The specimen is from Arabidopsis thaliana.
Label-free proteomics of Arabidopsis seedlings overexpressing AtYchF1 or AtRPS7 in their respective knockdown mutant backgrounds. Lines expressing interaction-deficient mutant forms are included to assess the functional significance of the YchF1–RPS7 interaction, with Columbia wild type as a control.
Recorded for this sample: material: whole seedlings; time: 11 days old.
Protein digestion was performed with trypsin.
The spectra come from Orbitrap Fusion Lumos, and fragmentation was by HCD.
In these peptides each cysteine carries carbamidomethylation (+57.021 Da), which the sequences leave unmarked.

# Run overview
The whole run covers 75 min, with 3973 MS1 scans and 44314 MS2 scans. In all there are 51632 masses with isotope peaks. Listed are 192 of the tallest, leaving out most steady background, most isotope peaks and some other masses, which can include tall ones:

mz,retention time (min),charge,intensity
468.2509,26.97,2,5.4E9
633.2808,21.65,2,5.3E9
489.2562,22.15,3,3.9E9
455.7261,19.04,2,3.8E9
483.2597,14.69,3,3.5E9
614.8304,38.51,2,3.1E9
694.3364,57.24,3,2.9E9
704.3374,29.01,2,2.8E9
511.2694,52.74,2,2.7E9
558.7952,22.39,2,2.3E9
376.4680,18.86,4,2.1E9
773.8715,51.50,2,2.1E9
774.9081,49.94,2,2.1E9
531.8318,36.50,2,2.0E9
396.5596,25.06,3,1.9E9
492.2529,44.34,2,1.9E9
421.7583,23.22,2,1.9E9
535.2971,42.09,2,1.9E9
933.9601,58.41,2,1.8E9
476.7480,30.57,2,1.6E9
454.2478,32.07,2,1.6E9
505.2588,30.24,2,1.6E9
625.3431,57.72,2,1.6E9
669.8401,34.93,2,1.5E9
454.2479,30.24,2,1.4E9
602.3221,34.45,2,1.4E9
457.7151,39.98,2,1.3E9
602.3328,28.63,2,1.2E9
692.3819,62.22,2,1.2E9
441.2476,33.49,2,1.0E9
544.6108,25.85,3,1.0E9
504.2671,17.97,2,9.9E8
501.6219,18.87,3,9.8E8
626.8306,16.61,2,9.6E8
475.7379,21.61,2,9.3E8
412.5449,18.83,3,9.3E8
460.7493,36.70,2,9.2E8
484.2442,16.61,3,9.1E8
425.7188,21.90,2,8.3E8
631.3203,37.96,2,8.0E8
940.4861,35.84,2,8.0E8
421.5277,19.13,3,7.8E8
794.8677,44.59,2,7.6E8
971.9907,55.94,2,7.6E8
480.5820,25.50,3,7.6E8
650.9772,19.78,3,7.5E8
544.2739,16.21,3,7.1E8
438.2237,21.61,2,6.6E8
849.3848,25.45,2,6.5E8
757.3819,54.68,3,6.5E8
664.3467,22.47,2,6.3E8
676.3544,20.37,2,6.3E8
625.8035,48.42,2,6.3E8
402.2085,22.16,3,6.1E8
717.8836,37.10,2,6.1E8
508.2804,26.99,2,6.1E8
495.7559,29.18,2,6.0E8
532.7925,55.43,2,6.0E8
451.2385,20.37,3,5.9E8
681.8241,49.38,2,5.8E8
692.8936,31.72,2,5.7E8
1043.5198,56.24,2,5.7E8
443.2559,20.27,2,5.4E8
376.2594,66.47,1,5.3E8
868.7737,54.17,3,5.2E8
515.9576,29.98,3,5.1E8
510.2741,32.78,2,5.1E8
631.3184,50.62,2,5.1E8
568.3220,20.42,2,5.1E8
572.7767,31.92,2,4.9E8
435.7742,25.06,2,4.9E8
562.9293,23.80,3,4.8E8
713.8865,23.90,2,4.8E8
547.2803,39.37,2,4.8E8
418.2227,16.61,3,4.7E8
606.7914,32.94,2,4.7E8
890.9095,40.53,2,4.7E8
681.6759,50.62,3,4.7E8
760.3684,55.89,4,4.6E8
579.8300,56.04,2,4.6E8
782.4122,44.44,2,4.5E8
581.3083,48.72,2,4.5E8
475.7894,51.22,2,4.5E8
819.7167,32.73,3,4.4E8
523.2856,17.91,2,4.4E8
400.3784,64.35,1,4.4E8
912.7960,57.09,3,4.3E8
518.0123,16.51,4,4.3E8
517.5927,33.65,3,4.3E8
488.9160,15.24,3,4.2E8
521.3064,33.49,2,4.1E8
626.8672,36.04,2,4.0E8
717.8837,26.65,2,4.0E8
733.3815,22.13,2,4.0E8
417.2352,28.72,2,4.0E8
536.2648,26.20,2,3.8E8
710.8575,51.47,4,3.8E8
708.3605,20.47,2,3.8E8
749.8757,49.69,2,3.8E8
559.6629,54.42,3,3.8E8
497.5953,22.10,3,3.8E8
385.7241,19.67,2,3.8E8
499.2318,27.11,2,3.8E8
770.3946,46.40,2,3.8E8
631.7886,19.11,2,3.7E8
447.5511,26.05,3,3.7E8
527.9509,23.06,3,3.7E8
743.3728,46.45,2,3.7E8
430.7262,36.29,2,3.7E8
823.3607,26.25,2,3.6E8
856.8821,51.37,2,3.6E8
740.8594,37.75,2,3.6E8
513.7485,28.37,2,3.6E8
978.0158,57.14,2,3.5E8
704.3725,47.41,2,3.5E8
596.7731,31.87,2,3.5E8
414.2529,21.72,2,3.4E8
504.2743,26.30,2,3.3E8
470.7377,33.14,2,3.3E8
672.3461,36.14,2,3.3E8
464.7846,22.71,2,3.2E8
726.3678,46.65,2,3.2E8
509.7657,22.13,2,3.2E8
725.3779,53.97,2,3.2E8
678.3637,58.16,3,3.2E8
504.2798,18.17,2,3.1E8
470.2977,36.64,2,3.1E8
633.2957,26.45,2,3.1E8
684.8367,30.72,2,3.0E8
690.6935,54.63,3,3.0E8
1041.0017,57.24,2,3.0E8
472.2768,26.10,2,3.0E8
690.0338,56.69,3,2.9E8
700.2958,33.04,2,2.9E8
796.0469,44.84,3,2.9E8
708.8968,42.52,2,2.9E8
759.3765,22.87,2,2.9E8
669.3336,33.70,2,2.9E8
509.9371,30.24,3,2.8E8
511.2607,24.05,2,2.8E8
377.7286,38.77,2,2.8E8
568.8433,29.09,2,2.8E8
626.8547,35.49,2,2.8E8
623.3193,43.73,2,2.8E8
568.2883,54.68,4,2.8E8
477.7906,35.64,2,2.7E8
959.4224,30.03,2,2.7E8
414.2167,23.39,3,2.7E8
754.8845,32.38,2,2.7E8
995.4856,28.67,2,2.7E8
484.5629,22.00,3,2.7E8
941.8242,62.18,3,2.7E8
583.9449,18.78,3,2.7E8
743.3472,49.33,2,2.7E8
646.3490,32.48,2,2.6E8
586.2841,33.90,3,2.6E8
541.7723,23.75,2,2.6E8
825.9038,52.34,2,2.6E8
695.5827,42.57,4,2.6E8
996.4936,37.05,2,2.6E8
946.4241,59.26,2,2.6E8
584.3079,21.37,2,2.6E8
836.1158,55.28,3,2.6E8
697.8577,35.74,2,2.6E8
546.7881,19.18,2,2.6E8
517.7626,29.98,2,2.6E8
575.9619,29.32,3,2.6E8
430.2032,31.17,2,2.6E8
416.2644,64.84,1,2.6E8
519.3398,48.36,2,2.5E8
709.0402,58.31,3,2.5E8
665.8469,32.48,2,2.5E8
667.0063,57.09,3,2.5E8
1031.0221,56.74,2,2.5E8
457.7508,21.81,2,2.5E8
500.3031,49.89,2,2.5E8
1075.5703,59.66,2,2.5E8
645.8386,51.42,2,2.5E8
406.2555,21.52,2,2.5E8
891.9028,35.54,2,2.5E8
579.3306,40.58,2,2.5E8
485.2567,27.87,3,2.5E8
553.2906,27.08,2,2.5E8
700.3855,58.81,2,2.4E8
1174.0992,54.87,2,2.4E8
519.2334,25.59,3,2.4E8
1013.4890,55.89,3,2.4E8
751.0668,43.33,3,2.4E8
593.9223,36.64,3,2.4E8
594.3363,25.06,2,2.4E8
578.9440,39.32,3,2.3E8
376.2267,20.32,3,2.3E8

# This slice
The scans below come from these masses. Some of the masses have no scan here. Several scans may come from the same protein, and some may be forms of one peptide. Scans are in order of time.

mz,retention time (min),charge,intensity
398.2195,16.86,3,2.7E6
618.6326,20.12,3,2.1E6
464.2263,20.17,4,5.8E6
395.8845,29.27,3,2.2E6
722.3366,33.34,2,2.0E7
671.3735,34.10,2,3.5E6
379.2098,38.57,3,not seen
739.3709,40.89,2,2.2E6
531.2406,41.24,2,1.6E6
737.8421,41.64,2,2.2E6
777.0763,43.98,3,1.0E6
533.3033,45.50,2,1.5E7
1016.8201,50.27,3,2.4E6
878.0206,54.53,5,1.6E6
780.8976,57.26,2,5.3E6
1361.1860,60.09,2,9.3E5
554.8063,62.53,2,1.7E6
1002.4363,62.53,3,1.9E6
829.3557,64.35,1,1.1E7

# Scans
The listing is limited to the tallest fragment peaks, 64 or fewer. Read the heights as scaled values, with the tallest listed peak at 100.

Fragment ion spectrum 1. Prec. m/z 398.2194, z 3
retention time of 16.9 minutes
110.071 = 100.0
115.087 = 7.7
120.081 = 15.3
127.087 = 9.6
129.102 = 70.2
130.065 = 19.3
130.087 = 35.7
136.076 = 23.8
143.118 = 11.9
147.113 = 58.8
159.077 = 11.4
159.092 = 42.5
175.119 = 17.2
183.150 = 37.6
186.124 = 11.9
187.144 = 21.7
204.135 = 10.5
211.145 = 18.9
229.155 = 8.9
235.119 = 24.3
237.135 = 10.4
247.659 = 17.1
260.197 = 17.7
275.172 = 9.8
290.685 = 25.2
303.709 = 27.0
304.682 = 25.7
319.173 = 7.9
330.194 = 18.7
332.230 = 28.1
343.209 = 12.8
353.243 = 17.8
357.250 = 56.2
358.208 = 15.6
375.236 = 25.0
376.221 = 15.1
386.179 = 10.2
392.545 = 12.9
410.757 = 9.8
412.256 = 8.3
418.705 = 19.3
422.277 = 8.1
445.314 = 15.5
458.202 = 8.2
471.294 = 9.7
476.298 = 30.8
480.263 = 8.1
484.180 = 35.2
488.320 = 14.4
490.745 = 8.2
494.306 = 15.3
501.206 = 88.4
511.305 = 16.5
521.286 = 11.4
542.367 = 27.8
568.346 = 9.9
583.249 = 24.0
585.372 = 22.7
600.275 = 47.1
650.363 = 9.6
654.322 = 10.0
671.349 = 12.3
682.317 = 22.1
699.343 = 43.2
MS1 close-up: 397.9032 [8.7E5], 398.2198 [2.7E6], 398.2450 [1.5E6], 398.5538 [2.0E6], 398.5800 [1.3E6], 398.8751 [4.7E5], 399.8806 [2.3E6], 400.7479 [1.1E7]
Proposed peptide: (carb)-RGEDVVHPLK (likely)
Interpreted peaks:
* 147.113 = y1 +K
* 260.197 = y2 +L
* 357.250 = y3 +P
* 494.306 = y4 +H
* 247.659 = y4++
* 386.179 = b3 +(carb)-RGE
* 501.206 = b4 +D
* 600.275 = b5 +V
* 699.343 = b6 +V
* 418.705 = b7++ +H
* 129.102 = y1-H2O
* 130.087 = y1-NH3
* 476.298 = y4-H2O
* 484.180 = b4-NH3
* 583.249 = b5-NH3
* 682.317 = b6-NH3
* 671.349 = a6
* 392.545 = p-NH3+++
* 183.150 = internal PL-CO
* 211.145 = internal PL
* 235.119 = internal HP
* 237.135 = internal VH
* 110.071 = imm H

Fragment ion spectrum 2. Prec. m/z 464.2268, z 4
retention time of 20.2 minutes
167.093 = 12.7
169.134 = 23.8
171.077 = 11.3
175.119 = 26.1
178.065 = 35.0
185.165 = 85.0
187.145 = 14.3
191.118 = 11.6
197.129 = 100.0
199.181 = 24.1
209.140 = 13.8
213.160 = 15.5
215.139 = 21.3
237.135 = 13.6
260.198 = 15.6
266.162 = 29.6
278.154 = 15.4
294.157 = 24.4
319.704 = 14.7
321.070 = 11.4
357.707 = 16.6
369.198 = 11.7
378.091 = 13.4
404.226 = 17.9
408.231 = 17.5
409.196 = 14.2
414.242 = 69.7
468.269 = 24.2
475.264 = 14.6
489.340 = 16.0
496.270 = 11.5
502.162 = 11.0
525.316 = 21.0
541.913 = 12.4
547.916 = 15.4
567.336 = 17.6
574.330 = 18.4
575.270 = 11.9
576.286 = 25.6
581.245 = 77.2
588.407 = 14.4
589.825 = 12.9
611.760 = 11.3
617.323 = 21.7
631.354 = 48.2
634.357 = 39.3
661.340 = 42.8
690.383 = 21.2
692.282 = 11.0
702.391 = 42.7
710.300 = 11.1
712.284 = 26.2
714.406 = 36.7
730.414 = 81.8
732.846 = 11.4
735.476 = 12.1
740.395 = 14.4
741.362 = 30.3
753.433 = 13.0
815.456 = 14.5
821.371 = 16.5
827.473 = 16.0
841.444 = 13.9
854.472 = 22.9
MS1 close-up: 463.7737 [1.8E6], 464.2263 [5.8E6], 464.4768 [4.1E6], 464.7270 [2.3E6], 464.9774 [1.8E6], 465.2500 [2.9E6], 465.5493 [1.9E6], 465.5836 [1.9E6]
Proposed peptide: VICCGICHTDIHQIK (near certain)
Interpreted peaks:
* 260.198 = y2 +IK
* 525.316 = y4 +HQ
* 319.704 = y5++ +I
* 753.433 = y6 +D
* 854.472 = y7 +T
* 496.270 = y8++ +H
* 576.286 = y9++ +C
* 661.340 = y11++ +GI
* 741.362 = y12++ +C
* 821.371 = y13++ +C
* 547.916 = y13+++
* 213.160 = b2 +VI
* 732.846 = y12-NH3++
* 185.165 = a2
* 378.091 = internal CCG
Looks chimeric with: LTFVVHGR (2+, m/z 464.77): y1 175.119, b2 215.139, y3 369.198, y4 468.269, y5 567.336, y6 714.406, y7 815.456

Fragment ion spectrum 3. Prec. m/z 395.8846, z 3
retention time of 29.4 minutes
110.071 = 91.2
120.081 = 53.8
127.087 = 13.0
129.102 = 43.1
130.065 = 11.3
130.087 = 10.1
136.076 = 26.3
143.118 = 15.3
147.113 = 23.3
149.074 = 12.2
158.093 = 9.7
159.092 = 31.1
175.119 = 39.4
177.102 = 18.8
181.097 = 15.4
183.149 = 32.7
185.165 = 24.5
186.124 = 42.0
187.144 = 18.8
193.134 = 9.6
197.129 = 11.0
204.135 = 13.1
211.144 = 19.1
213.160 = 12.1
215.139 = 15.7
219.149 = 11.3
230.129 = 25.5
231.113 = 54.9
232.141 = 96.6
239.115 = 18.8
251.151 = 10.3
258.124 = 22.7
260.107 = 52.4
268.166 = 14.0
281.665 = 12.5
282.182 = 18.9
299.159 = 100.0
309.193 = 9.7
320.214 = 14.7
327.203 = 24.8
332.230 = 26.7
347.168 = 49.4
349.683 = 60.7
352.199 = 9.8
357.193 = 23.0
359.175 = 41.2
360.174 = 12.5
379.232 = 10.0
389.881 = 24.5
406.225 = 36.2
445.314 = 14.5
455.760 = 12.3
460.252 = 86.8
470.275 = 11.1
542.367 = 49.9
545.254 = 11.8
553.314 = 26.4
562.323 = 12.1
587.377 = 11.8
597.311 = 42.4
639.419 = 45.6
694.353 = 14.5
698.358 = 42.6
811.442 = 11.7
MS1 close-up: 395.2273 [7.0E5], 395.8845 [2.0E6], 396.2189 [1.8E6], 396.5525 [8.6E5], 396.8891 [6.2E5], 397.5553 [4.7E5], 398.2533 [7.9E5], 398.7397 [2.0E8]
Proposed peptide: QFVLTHLDGR (near certain)
Interpreted peaks:
* 175.119 = y1 +R
* 232.141 = y2 +G
* 347.168 = y3 +D
* 460.252 = y4 +L
* 597.311 = y5 +H
* 299.159 = y5++
* 698.358 = y6 +T
* 349.683 = y6++
* 811.442 = y7 +L
* 406.225 = y7++
* 455.760 = y8++ +V
* 158.093 = y1-NH3
* 258.124 = b2-H2O
* 357.193 = b3-H2O
* 470.275 = b4-H2O
* 389.881 = p-H2O+++
* 185.165 = internal VL-CO
* 187.144 = internal LT-CO
* 197.129 = internal LT-H2O
* 213.160 = internal VL
* 215.139 = internal LT
* 239.115 = internal TH
* 251.151 = internal HL
* 352.199 = internal LTH
* 110.071 = imm H
* 120.081 = imm F

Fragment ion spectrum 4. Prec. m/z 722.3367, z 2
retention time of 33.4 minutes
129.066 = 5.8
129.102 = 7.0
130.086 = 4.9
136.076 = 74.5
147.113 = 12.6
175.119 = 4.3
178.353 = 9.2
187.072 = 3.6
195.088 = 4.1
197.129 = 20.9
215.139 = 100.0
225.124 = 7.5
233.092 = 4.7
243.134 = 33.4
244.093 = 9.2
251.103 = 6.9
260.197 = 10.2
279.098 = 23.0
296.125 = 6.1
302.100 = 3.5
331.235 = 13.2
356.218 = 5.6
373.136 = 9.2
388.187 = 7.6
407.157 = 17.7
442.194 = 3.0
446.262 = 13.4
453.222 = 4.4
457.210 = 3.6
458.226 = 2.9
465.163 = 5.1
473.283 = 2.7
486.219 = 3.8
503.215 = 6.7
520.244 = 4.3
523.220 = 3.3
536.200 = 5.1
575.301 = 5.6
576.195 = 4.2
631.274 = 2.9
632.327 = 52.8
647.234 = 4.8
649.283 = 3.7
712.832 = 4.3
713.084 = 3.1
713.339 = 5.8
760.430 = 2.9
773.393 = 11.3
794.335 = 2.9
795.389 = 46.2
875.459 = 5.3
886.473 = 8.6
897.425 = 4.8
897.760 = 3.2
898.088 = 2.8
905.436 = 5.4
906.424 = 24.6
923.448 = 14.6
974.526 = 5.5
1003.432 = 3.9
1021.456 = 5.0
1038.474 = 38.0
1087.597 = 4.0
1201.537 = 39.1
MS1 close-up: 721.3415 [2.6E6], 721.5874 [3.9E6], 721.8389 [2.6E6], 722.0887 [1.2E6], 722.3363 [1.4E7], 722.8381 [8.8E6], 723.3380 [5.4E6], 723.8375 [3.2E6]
Proposed peptide: EIYDQYGEDALK (near certain)
Interpreted peaks:
* 147.113 = y1 +K
* 260.197 = y2 +L
* 331.235 = y3 +A
* 446.262 = y4 +D
* 575.301 = y5 +E
* 632.327 = y6 +G
* 795.389 = y7 +Y
* 923.448 = y8 +Q
* 1038.474 = y9 +D
* 1201.537 = y10 +Y
* 243.134 = b2 +EI
* 649.283 = b5 +YDQ
* 129.102 = y1-H2O
* 130.086 = y1-NH3
* 905.436 = y8-H2O
* 906.424 = y8-NH3
* 453.222 = y8-H2O++
* 1021.456 = y9-NH3
* 225.124 = b2-H2O
* 388.187 = b3-H2O
* 503.215 = b4-H2O
* 631.274 = b5-H2O
* 794.335 = b6-H2O
* 215.139 = a2
* 187.072 = internal GE
* 244.093 = internal DQ
* 251.103 = internal YD-CO
* 279.098 = internal YD
* 302.100 = internal GED
* 373.136 = internal GEDA
* 407.157 = internal YDQ
* 465.163 = internal YGED
* 520.244 = internal IYDQ
* 136.076 = imm Y
Looks chimeric with: IELLVDKTENLR (2+, m/z 721.91): y1 175.119, b3 356.218, y6 760.430, y7 875.459, y8 974.526

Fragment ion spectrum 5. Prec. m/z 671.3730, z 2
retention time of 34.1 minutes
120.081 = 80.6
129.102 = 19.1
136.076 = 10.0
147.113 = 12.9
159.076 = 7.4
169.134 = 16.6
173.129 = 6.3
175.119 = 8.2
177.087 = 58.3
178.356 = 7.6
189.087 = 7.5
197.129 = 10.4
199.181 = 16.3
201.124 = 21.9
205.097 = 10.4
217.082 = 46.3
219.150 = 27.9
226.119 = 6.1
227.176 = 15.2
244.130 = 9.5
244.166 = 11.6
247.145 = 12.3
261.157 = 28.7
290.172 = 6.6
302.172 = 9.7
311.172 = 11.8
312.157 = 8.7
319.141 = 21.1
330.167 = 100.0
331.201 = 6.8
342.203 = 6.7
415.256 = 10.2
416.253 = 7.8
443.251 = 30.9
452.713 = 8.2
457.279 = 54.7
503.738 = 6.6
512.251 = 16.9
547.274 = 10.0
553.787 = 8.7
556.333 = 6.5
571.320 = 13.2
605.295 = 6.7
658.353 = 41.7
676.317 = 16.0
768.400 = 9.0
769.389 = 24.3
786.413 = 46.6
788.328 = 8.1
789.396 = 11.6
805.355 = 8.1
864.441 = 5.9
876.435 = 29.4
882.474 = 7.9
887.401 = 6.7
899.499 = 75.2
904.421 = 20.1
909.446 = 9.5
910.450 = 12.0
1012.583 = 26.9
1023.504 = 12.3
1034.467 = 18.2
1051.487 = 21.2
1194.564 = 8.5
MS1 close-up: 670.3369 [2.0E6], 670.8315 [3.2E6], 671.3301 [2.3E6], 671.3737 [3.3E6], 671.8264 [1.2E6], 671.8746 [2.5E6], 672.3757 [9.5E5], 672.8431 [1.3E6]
Proposed peptide: TDLLLQSNPVNK (near certain)
Interpreted peaks:
* 147.113 = y1 +K
* 261.157 = y2 +N
* 457.279 = y4 +PV
* 571.320 = y5 +N
* 658.353 = y6 +S
* 786.413 = y7 +Q
* 899.499 = y8 +L
* 1012.583 = y9 +L
* 217.082 = b2 +TD
* 330.167 = b3 +L
* 443.251 = b4 +L
* 556.333 = b5 +L
* 129.102 = y1-H2O
* 244.130 = y2-NH3
* 768.400 = y7-H2O
* 769.389 = y7-NH3
* 882.474 = y8-NH3
* 312.157 = b3-H2O
* 189.087 = a2
* 302.172 = a3
* 415.256 = a4
* 169.134 = internal PV-CO
* 197.129 = internal PV
* 199.181 = internal LL-CO
* 227.176 = internal LL
* 311.172 = internal NPV
* 342.203 = internal DLL

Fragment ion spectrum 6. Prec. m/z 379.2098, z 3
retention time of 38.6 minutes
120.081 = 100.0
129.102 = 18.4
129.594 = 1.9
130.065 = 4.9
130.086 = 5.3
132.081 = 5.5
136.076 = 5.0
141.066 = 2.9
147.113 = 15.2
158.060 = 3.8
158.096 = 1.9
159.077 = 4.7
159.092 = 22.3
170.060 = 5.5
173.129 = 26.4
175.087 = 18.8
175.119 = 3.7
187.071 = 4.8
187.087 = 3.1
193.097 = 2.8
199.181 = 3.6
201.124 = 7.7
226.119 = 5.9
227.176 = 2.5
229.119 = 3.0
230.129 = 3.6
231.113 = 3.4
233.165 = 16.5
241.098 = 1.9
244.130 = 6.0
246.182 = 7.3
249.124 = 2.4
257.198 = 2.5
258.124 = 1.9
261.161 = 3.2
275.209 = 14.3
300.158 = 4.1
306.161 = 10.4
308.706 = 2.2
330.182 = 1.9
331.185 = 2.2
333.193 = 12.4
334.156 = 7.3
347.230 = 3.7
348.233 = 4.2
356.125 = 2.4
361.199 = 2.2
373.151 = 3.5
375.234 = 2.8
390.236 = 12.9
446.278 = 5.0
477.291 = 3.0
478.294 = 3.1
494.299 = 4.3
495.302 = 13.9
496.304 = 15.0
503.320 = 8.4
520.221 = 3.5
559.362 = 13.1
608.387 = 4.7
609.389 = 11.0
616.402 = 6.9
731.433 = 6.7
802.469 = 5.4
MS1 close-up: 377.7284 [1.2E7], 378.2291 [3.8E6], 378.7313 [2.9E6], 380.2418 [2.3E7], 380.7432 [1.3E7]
Proposed peptide: FWADLIDKK (near certain)
Interpreted peaks:
* 147.113 = y1 +K
* 275.209 = y2 +K
* 390.236 = y3 +D
* 503.320 = y4 +I
* 616.402 = y5 +L
* 308.706 = y5++
* 731.433 = y6 +D
* 802.469 = y7 +A
* 334.156 = b2 +FW
* 520.221 = b4 +AD
* 129.102 = y1-H2O
* 130.086 = y1-NH3
* 257.198 = y2-H2O
* 129.594 = y2-NH3++
* 306.161 = a2
* 159.077 = internal AD-CO
* 187.071 = internal AD
* 199.181 = internal LI-CO
* 201.124 = internal DL-CO
* 227.176 = internal LI
* 229.119 = internal DL
* 230.129 = internal WA-CO
* 244.130 = internal DK
* 258.124 = internal WA
* 300.158 = internal ADL
* 373.151 = internal WAD
* 120.081 = imm F
* 159.092 = imm W

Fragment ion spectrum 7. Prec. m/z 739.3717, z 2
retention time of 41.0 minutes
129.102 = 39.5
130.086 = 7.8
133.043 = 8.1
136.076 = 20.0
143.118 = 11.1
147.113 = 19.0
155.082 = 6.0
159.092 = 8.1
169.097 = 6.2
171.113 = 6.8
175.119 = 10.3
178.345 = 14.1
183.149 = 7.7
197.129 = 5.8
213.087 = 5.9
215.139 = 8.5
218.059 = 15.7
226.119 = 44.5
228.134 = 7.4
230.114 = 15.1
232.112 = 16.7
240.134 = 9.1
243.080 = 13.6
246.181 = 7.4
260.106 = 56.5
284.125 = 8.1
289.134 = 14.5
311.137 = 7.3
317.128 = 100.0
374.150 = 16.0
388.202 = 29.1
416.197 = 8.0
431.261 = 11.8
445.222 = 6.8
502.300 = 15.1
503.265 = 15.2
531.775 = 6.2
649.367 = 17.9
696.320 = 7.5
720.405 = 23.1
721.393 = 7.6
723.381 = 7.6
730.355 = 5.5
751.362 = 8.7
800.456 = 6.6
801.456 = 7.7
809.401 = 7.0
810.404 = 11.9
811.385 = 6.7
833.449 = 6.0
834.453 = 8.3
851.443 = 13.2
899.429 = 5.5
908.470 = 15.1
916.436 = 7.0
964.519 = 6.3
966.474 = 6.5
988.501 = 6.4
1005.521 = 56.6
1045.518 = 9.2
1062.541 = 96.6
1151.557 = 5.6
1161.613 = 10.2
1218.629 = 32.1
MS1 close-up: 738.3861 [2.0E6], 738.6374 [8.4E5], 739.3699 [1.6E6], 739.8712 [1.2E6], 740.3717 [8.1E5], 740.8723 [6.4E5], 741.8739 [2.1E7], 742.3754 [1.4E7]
Proposed peptide: VCGVGPGMAFANAVK (near certain)
Interpreted peaks:
* 147.113 = y1 +K
* 246.181 = y2 +V
* 431.261 = y4 +NA
* 502.300 = y5 +A
* 649.367 = y6 +F
* 720.405 = y7 +A
* 851.443 = y8 +M
* 908.470 = y9 +G
* 1005.521 = y10 +P
* 503.265 = y10++
* 1062.541 = y11 +G
* 531.775 = y11++
* 1161.613 = y12 +V
* 1218.629 = y13 +G
* 260.106 = b2 +VC
* 317.128 = b3 +G
* 416.197 = b4 +V
* 129.102 = y1-H2O
* 130.086 = y1-NH3
* 988.501 = y10-NH3
* 1045.518 = y11-NH3
* 232.112 = a2
* 289.134 = a3
* 388.202 = a4
* 143.118 = internal AV-CO
* 155.082 = internal GP
* 171.113 = internal AV
* 218.059 = internal CG
* 374.150 = internal CGVG
* 133.043 = imm C(cam)

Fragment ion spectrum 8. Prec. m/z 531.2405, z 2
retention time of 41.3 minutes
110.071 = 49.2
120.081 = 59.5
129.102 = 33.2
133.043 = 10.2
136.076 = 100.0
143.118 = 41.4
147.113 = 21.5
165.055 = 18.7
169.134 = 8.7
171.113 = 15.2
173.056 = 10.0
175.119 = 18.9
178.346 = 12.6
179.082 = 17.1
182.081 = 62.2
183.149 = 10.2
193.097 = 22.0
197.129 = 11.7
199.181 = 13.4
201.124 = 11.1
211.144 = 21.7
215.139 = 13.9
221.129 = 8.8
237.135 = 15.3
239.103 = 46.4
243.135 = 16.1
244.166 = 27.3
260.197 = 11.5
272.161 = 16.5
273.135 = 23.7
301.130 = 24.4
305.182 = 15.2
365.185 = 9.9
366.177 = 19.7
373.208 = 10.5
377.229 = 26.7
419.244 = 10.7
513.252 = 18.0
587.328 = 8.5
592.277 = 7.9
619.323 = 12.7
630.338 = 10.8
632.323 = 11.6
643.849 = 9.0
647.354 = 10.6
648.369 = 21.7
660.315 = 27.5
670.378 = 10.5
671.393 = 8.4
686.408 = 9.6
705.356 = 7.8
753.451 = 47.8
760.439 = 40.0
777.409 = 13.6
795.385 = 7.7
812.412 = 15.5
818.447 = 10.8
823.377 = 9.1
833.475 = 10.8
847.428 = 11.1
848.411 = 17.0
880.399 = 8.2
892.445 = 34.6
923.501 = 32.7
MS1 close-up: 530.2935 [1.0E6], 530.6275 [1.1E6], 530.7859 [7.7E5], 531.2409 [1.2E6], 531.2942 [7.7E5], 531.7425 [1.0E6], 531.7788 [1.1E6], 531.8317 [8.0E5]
Proposed peptide: VHEFFYGY (near certain)
Interpreted peaks:
* 182.081 = y1 +Y
* 239.103 = y2 +G
* 237.135 = b2 +VH
* 366.177 = b3 +E
* 660.315 = b5 +FF
* 823.377 = b6 +Y
* 880.399 = b7 +G
* 632.323 = a5
* 795.385 = a6
* 110.071 = imm H
* 120.081 = imm F
* 136.076 = imm Y

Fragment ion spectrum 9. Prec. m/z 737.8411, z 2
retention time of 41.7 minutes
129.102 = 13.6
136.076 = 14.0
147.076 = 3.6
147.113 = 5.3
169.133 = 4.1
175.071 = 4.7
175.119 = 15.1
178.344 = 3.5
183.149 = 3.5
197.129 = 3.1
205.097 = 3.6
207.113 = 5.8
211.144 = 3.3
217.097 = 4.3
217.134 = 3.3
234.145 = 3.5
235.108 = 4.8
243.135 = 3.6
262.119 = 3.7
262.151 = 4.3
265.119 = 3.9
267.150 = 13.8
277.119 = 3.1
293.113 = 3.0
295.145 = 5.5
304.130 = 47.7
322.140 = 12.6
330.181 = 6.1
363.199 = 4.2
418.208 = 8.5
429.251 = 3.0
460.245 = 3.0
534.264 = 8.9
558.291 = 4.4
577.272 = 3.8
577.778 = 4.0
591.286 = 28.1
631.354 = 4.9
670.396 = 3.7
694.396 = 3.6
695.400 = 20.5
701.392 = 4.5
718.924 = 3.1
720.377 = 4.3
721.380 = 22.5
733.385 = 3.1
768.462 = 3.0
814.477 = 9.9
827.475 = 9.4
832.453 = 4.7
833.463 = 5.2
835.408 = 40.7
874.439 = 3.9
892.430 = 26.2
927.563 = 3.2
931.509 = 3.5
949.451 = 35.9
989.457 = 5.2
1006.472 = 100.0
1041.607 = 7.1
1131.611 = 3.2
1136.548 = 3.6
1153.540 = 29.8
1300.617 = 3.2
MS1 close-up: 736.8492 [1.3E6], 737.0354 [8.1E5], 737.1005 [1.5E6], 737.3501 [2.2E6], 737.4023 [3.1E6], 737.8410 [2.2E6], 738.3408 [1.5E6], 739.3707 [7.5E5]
Proposed peptide: SSFFGGGPFGGNTSR (near certain)
Interpreted peaks:
* 175.119 = y1 +R
* 262.151 = y2 +S
* 363.199 = y3 +T
* 534.264 = y5 +GN
* 591.286 = y6 +G
* 835.408 = y8 +PF
* 418.208 = y8++
* 892.430 = y9 +G
* 949.451 = y10 +G
* 1006.472 = y11 +G
* 1153.540 = y12 +F
* 577.272 = y12++
* 1300.617 = y13 +F
* 175.071 = b2 +SS
* 322.140 = b3 +F
* 304.130 = b3-H2O
* 147.076 = a2
* 205.097 = internal FG
* 207.113 = internal SF-CO
* 217.097 = internal SF-H2O
* 235.108 = internal SF
* 262.119 = internal FGG
* 267.150 = internal FF-CO
* 295.145 = internal FF
* 577.778 = y12++ M+1

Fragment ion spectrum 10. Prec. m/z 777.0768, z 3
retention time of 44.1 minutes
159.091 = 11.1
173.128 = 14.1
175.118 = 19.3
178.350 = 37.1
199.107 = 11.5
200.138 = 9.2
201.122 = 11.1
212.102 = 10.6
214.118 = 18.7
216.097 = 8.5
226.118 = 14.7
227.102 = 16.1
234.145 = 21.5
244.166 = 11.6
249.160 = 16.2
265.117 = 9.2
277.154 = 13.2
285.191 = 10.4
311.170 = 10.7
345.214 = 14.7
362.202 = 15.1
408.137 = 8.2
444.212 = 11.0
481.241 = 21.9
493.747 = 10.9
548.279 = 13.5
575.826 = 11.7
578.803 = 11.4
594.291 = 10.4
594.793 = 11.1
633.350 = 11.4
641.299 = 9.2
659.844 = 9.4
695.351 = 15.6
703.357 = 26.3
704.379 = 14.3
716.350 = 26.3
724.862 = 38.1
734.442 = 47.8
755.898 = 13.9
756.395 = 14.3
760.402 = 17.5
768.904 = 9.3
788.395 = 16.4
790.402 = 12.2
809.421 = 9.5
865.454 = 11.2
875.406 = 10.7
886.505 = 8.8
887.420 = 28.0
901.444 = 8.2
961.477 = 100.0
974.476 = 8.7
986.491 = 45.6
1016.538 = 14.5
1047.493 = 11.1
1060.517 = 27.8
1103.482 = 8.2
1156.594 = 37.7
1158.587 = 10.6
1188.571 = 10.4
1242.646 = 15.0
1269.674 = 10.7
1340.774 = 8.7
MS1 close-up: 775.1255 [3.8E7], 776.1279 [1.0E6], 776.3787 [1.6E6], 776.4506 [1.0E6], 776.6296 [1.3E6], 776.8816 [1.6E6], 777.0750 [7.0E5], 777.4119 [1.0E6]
Proposed peptide: NRLETDSAVIGLVPCASGGTAIK (very likely)
Interpreted peaks:
* 633.350 = y7
* 961.477 = y10 +PCA
* 481.241 = y10++
* 887.420 = b8
* 444.212 = b8++
* 986.491 = b9 +V
* 493.747 = b9++
* 1156.594 = b11 +IG
* 578.803 = b11++
* 1269.674 = b12 +L
* 216.097 = internal ASG

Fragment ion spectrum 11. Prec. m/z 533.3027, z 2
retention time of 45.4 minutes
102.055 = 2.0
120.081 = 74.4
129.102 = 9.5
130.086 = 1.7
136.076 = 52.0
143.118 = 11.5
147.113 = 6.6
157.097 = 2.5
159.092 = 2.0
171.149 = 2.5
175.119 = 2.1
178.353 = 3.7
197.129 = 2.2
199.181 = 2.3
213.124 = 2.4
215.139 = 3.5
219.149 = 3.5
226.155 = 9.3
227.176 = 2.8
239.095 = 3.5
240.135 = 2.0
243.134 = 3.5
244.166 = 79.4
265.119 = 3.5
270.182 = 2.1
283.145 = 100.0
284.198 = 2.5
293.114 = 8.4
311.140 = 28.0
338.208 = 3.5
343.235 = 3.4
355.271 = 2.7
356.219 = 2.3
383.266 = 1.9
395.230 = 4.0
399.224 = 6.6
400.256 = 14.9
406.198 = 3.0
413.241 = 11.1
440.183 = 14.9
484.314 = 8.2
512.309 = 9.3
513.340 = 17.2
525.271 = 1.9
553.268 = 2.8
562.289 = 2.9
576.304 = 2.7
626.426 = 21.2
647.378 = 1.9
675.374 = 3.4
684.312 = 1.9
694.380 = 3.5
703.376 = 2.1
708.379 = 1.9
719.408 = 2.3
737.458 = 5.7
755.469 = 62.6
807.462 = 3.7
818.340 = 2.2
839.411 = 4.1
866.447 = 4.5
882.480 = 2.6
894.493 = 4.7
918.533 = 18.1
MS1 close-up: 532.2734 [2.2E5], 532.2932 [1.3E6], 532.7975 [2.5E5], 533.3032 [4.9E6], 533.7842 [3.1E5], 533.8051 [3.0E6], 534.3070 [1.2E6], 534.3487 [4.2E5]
Proposed peptide: FYEILGVPK (near certain)
Interpreted peaks:
* 147.113 = y1 +K
* 244.166 = y2 +P
* 343.235 = y3 +V
* 400.256 = y4 +G
* 513.340 = y5 +L
* 626.426 = y6 +I
* 755.469 = y7 +E
* 918.533 = y8 +Y
* 311.140 = b2 +FY
* 440.183 = b3 +E
* 553.268 = b4 +I
* 129.102 = y1-H2O
* 130.086 = y1-NH3
* 226.155 = y2-H2O
* 737.458 = y7-H2O
* 283.145 = a2
* 525.271 = a4
* 157.097 = internal GV
* 197.129 = internal VP
* 199.181 = internal IL-CO
* 215.139 = internal EI-CO
* 227.176 = internal IL
* 243.134 = internal EI
* 265.119 = internal YE-CO
* 270.182 = internal LGV
* 284.198 = internal ILG
* 293.114 = internal YE
* 338.208 = internal EIL-H2O
* 356.219 = internal EIL
* 383.266 = internal ILGV
* 406.198 = internal YEI
* 413.241 = internal EILG
* 102.055 = imm E
* 120.081 = imm F
* 136.076 = imm Y

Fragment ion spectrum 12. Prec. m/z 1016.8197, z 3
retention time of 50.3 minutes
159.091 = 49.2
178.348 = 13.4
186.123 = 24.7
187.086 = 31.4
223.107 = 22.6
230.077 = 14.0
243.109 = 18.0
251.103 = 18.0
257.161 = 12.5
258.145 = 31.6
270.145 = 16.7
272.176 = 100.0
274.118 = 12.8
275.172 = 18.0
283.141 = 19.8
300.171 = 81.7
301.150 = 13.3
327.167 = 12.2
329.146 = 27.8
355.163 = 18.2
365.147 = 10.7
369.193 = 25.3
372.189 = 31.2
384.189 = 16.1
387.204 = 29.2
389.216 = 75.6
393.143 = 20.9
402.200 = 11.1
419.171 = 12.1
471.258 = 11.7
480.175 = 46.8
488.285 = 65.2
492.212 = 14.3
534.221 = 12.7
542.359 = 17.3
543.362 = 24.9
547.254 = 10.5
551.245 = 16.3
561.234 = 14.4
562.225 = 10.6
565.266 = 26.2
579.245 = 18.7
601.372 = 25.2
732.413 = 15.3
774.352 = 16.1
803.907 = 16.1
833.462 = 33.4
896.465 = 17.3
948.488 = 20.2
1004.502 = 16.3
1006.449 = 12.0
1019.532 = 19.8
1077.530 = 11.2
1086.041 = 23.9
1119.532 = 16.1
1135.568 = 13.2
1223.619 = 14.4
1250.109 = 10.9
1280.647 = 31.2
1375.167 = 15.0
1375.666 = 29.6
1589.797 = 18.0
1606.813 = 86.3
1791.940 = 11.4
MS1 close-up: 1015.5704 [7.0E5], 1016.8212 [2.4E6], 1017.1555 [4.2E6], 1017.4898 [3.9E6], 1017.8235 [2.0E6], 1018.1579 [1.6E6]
Proposed peptide: IWSYNDVYTDGKPTQGGFADTMIVNQK (near certain)
Interpreted peaks:
* 275.172 = y2 +QK
* 389.216 = y3 +N
* 488.285 = y4 +V
* 601.372 = y5 +I
* 732.413 = y6 +M
* 833.462 = y7 +T
* 948.488 = y8 +D
* 1019.532 = y9 +A
* 1223.619 = y11 +GF
* 1280.647 = y12 +G
* 1606.813 = y15 +PTQ
* 803.907 = y15++
* 1791.940 = y17 +GK
* 896.465 = y17++
* 1004.502 = y19++ +TD
* 1086.041 = y20++ +Y
* 1135.568 = y21++ +V
* 1250.109 = y23++ +ND
* 1375.167 = y25++ +SY
* 300.171 = b2 +IW
* 387.204 = b3 +S
* 257.161 = y2-H2O
* 258.145 = y2-NH3
* 372.189 = y3-NH3
* 471.258 = y4-NH3
* 1589.797 = y15-NH3
* 1077.530 = y20-NH3++
* 369.193 = b3-H2O
* 272.176 = a2
* 186.123 = internal GK
* 223.107 = internal SY-CO
* 230.077 = internal ND
* 243.109 = internal NQ
* 251.103 = internal SY
* 274.118 = internal WS
* 327.167 = internal PTQ
* 329.146 = internal NDV
* 365.147 = internal SYN
* 384.189 = internal PTQG
* 393.143 = internal YND
* 402.200 = internal TDGK
* 480.175 = internal SYND
* 492.212 = internal YNDV
* 159.091 = imm W
* 1375.666 = y25++ M+1

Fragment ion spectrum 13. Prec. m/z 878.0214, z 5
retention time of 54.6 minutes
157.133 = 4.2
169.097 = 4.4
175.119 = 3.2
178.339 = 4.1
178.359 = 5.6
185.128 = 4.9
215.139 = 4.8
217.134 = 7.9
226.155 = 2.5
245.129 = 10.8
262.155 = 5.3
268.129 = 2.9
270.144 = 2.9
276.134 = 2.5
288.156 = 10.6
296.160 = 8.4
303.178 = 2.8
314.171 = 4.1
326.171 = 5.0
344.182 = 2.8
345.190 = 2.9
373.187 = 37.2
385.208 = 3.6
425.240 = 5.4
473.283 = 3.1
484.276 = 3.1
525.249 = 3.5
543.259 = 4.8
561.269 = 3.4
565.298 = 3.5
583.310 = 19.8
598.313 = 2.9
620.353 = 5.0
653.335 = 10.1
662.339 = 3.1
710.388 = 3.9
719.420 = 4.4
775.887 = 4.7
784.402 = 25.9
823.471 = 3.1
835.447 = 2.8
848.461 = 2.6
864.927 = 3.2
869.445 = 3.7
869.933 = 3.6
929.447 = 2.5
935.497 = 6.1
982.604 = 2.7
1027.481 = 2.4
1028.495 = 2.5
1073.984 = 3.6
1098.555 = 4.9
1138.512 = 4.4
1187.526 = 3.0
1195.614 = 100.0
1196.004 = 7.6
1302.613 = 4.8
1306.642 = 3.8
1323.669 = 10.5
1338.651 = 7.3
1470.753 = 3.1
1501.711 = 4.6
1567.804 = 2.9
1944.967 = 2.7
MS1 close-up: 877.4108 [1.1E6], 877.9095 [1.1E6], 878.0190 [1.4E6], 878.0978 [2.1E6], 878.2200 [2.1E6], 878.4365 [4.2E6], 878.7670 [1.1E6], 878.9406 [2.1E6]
Proposed peptide: ALEAVLPKPSTAQLSDMEIDECEETTLHDVNIEDEMRR via the M+1 peak (very likely)
Interpreted peaks:
* 175.119 = y1 +R
* 296.160 = y4++ +EMR
* 543.259 = y13+++
* 864.927 = y14++ +T
* 929.447 = y15++ +E
* 1073.984 = y17++ +CE
* 1138.512 = y18++ +E
* 1196.004 = y19++ +D
* 185.128 = b2 +AL
* 314.171 = b3 +E
* 385.208 = b4 +A
* 484.276 = b5 +V
* 157.133 = a2

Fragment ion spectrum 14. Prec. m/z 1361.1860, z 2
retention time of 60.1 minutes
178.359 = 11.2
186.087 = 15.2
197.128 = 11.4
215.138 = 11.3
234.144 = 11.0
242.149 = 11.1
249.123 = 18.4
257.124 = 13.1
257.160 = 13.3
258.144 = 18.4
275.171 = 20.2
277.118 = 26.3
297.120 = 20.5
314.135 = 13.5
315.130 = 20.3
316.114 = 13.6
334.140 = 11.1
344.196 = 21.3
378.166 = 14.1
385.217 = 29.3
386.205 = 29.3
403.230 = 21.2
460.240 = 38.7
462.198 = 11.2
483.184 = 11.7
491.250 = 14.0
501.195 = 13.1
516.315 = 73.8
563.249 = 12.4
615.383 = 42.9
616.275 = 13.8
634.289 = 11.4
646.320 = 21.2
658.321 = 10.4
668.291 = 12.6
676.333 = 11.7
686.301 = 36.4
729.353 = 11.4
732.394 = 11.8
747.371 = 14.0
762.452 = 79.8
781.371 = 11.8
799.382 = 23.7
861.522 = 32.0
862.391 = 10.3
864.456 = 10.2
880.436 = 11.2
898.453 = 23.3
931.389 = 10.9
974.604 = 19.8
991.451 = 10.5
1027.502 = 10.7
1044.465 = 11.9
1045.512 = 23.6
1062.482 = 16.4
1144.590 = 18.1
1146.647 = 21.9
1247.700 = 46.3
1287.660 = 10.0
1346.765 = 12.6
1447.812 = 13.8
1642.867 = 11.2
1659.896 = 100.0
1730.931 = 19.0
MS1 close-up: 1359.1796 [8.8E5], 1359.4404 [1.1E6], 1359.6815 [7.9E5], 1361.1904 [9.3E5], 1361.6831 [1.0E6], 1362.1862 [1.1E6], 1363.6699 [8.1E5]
Proposed peptide: ITFEGQADEAPDTVTGDIVFVLQQK (near certain)
Interpreted peaks:
* 275.171 = y2 +QK
* 403.230 = y3 +Q
* 516.315 = y4 +L
* 615.383 = y5 +V
* 762.452 = y6 +F
* 861.522 = y7 +V
* 974.604 = y8 +I
* 1146.647 = y10 +GD
* 1247.700 = y11 +T
* 1346.765 = y12 +V
* 1447.812 = y13 +T
* 1659.896 = y15 +PD
* 1730.931 = y16 +A
* 215.138 = b2 +IT
* 491.250 = b4 +FE
* 676.333 = b6 +GQ
* 747.371 = b7 +A
* 862.391 = b8 +D
* 991.451 = b9 +E
* 1062.482 = b10 +A
* 257.160 = y2-H2O
* 258.144 = y2-NH3
* 385.217 = y3-H2O
* 386.205 = y3-NH3
* 1642.867 = y15-NH3
* 197.128 = b2-H2O
* 344.196 = b3-H2O
* 658.321 = b6-H2O
* 729.353 = b7-H2O
* 1044.465 = b10-H2O
* 186.087 = internal GQ
* 242.149 = internal LQ
* 249.123 = internal TF
* 257.124 = internal QQ
* 277.118 = internal FE
* 297.120 = internal EGQ-H2O
* 314.135 = internal PDT
* 315.130 = internal EGQ
* 316.114 = internal ADE
* 334.140 = internal FEG
* 378.166 = internal TFE
* 462.198 = internal FEGQ

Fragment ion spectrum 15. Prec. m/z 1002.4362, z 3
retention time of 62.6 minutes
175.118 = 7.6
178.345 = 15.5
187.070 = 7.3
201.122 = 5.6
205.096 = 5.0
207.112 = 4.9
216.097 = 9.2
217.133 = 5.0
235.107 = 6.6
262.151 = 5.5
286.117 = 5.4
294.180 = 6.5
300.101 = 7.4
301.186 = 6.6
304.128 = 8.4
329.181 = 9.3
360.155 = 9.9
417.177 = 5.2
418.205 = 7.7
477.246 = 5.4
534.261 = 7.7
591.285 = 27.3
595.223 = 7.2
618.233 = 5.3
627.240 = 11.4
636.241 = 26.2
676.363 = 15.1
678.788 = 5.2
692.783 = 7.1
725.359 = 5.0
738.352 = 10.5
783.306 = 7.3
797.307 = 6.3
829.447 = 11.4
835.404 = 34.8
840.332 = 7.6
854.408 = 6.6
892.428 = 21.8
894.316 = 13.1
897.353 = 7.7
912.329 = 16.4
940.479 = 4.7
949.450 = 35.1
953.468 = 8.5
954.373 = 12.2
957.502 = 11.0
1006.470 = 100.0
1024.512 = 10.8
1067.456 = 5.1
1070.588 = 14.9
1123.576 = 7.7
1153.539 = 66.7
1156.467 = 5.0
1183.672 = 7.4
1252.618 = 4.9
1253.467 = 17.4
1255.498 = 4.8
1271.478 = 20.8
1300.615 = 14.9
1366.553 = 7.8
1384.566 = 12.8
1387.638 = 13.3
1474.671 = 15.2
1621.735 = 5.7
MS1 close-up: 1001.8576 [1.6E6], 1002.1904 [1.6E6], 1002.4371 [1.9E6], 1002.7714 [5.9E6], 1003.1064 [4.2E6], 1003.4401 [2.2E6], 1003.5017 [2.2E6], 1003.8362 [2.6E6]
Against scan 9, this peptide measures about 1530.62 Da heavier. Shared peaks include that scan's y6, y8, y8++, y9, y10, y11, y12 and y13.
Proposed peptide: EGMGGGGGGHDPFDIFSSFFGGGPFGGNTSR (near certain)
Interpreted peaks:
* 175.118 = y1 +R
* 262.151 = y2 +S
* 477.246 = y4 +NT
* 534.261 = y5 +G
* 591.285 = y6 +G
* 738.352 = y7 +F
* 835.404 = y8 +P
* 418.205 = y8++
* 892.428 = y9 +G
* 949.450 = y10 +G
* 1006.470 = y11 +G
* 1153.539 = y12 +F
* 1300.615 = y13 +F
* 1387.638 = y14 +S
* 1474.671 = y15 +S
* 1621.735 = y16 +F
* 187.070 = b2 +EG
* 797.307 = b10
* 912.329 = b11 +D
* 1271.478 = b14 +PFD
* 636.241 = b14++
* 1384.566 = b15 +I
* 692.783 = b15++
* 300.101 = b3-H2O
* 894.316 = b11-H2O
* 1253.467 = b14-H2O
* 627.240 = b14-H2O++
* 1366.553 = b15-H2O
* 205.096 = internal FG
* 207.112 = internal FS-CO
* 216.097 = internal NT
* 235.107 = internal FS
* 360.155 = internal DPF
Looks chimeric with: IKEEQGQIAEAADLMQEVAVETFGAMAK (3+, m/z 1003.16): y8 854.408, y10 1024.512, y11 1123.576, y12 1252.618

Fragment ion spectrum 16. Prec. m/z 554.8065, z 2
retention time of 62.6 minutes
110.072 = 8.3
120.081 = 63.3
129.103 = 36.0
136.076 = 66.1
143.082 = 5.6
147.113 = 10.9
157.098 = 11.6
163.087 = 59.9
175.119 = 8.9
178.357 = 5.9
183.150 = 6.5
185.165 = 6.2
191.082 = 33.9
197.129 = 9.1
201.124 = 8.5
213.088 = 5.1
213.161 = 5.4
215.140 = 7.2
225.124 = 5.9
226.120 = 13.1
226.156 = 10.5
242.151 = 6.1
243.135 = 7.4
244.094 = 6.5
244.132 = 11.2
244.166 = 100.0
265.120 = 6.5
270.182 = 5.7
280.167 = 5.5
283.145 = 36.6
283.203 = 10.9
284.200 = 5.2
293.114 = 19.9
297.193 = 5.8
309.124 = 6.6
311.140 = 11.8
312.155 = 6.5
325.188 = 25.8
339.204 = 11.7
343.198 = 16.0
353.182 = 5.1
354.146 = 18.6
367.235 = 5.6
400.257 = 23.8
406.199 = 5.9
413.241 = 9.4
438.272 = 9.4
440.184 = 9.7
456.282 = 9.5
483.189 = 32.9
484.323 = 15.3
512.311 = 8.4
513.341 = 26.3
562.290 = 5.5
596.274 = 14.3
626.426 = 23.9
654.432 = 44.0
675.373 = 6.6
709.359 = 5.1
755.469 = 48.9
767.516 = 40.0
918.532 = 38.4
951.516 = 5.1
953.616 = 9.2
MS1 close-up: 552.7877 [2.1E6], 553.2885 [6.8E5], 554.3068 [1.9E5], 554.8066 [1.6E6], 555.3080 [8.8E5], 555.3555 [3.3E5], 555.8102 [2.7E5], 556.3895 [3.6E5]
Compared with scan 11, this peptide measures about 43.01 Da heavier. The peaks in common include that scan's y1, y2, y4, y5, y6, y7 and y8. Shifted by that mass: that scan's b2 to 354.146, b3 to 483.189, b4 to 596.274.
Proposed peptide: (carb)-FYEILGVPK (very likely)
Interpreted peaks:
* 147.113 = y1 +K
* 244.166 = y2 +P
* 400.257 = y4 +GV
* 513.341 = y5 +L
* 626.426 = y6 +I
* 755.469 = y7 +E
* 918.532 = y8 +Y
* 191.082 = b1 +(carb)-F
* 354.146 = b2 +Y
* 483.189 = b3 +E
* 596.274 = b4 +I
* 709.359 = b5 +L
* 129.103 = y1-H2O
* 226.156 = y2-H2O
* 163.087 = a1
* 157.098 = internal GV
* 197.129 = internal VP
* 215.140 = internal EI-CO
* 225.124 = internal EI-H2O
* 243.135 = internal EI
* 265.120 = internal YE-CO
* 270.182 = internal LGV
* 284.200 = internal ILG
* 293.114 = internal YE
* 367.235 = internal LGVP
* 406.199 = internal YEI
* 413.241 = internal EILG
* 120.081 = imm F
* 136.076 = imm Y

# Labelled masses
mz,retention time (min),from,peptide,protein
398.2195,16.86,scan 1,(carb)-RGEDVVHPLK (uncertain),"ATJ3 (or a close relative), if the peptide is right"
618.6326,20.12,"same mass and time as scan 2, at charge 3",VICCGICHTDIHQIK,CAD4
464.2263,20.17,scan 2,VICCGICHTDIHQIK,CAD4
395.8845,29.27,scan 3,QFVLTHLDGR,ATJ3
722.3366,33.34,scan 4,EIYDQYGEDALK,ATJ3 (or a close relative)
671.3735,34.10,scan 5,TDLLLQSNPVNK,GSTU27
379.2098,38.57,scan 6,FWADLIDKK,GSTU27
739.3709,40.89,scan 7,VCGVGPGMAFANAVK,At4g34215
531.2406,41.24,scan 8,VHEFFYGY,GSTU27
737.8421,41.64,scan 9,SSFFGGGPFGGNTSR,ATJ3
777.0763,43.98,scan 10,NRLETDSAVIGLVPCASGGTAIK,At4g34215
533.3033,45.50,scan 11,FYEILGVPK,ATJ3 (or a close relative)
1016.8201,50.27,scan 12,IWSYNDVYTDGKPTQGGFADTMIVNQK,CAD4
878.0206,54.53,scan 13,ALEAVLPKPSTAQLSDMEIDECEETTLHDVNIEDEMRR via the M+1 peak,ATJ3
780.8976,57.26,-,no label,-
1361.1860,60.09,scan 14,ITFEGQADEAPDTVTGDIVFVLQQK,ATJ3
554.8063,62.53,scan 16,(carb)-FYEILGVPK,ATJ3 (or a close relative)
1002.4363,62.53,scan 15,EGMGGGGGGHDPFDIFSSFFGGGPFGGNTSR,ATJ3
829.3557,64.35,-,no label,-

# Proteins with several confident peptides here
- Scans 2 and 12: 2 peptides of Cinnamyl alcohol dehydrogenase 4 (CAD4, P48523). These scans cover residues 42-56 and 119-145 of its 365 residues.
- Scans 3, 4, 9, 11, 13, 14, 15 and 16: 7 peptides of Chaperone protein dnaJ 3 (ATJ3, Q94AW8). These scans cover residues 15-23, 69-111, 236-260, 288-297 and 353-390 of its 420 residues. 2 of the peptides could also come from a close relative. Scan 1 may belong here too.
- Scans 5, 6 and 8: 3 peptides of Glutathione S-transferase U27 (GSTU27, Q9LZG7). These scans cover residues 43-54, 101-109 and 220-227 of its 227 residues.
- Scans 7 and 10: 2 peptides of Probable carbohydrate esterase At4g34215 (At4g34215, Q8L9J9). These scans cover residues 89-126 of its 260 residues.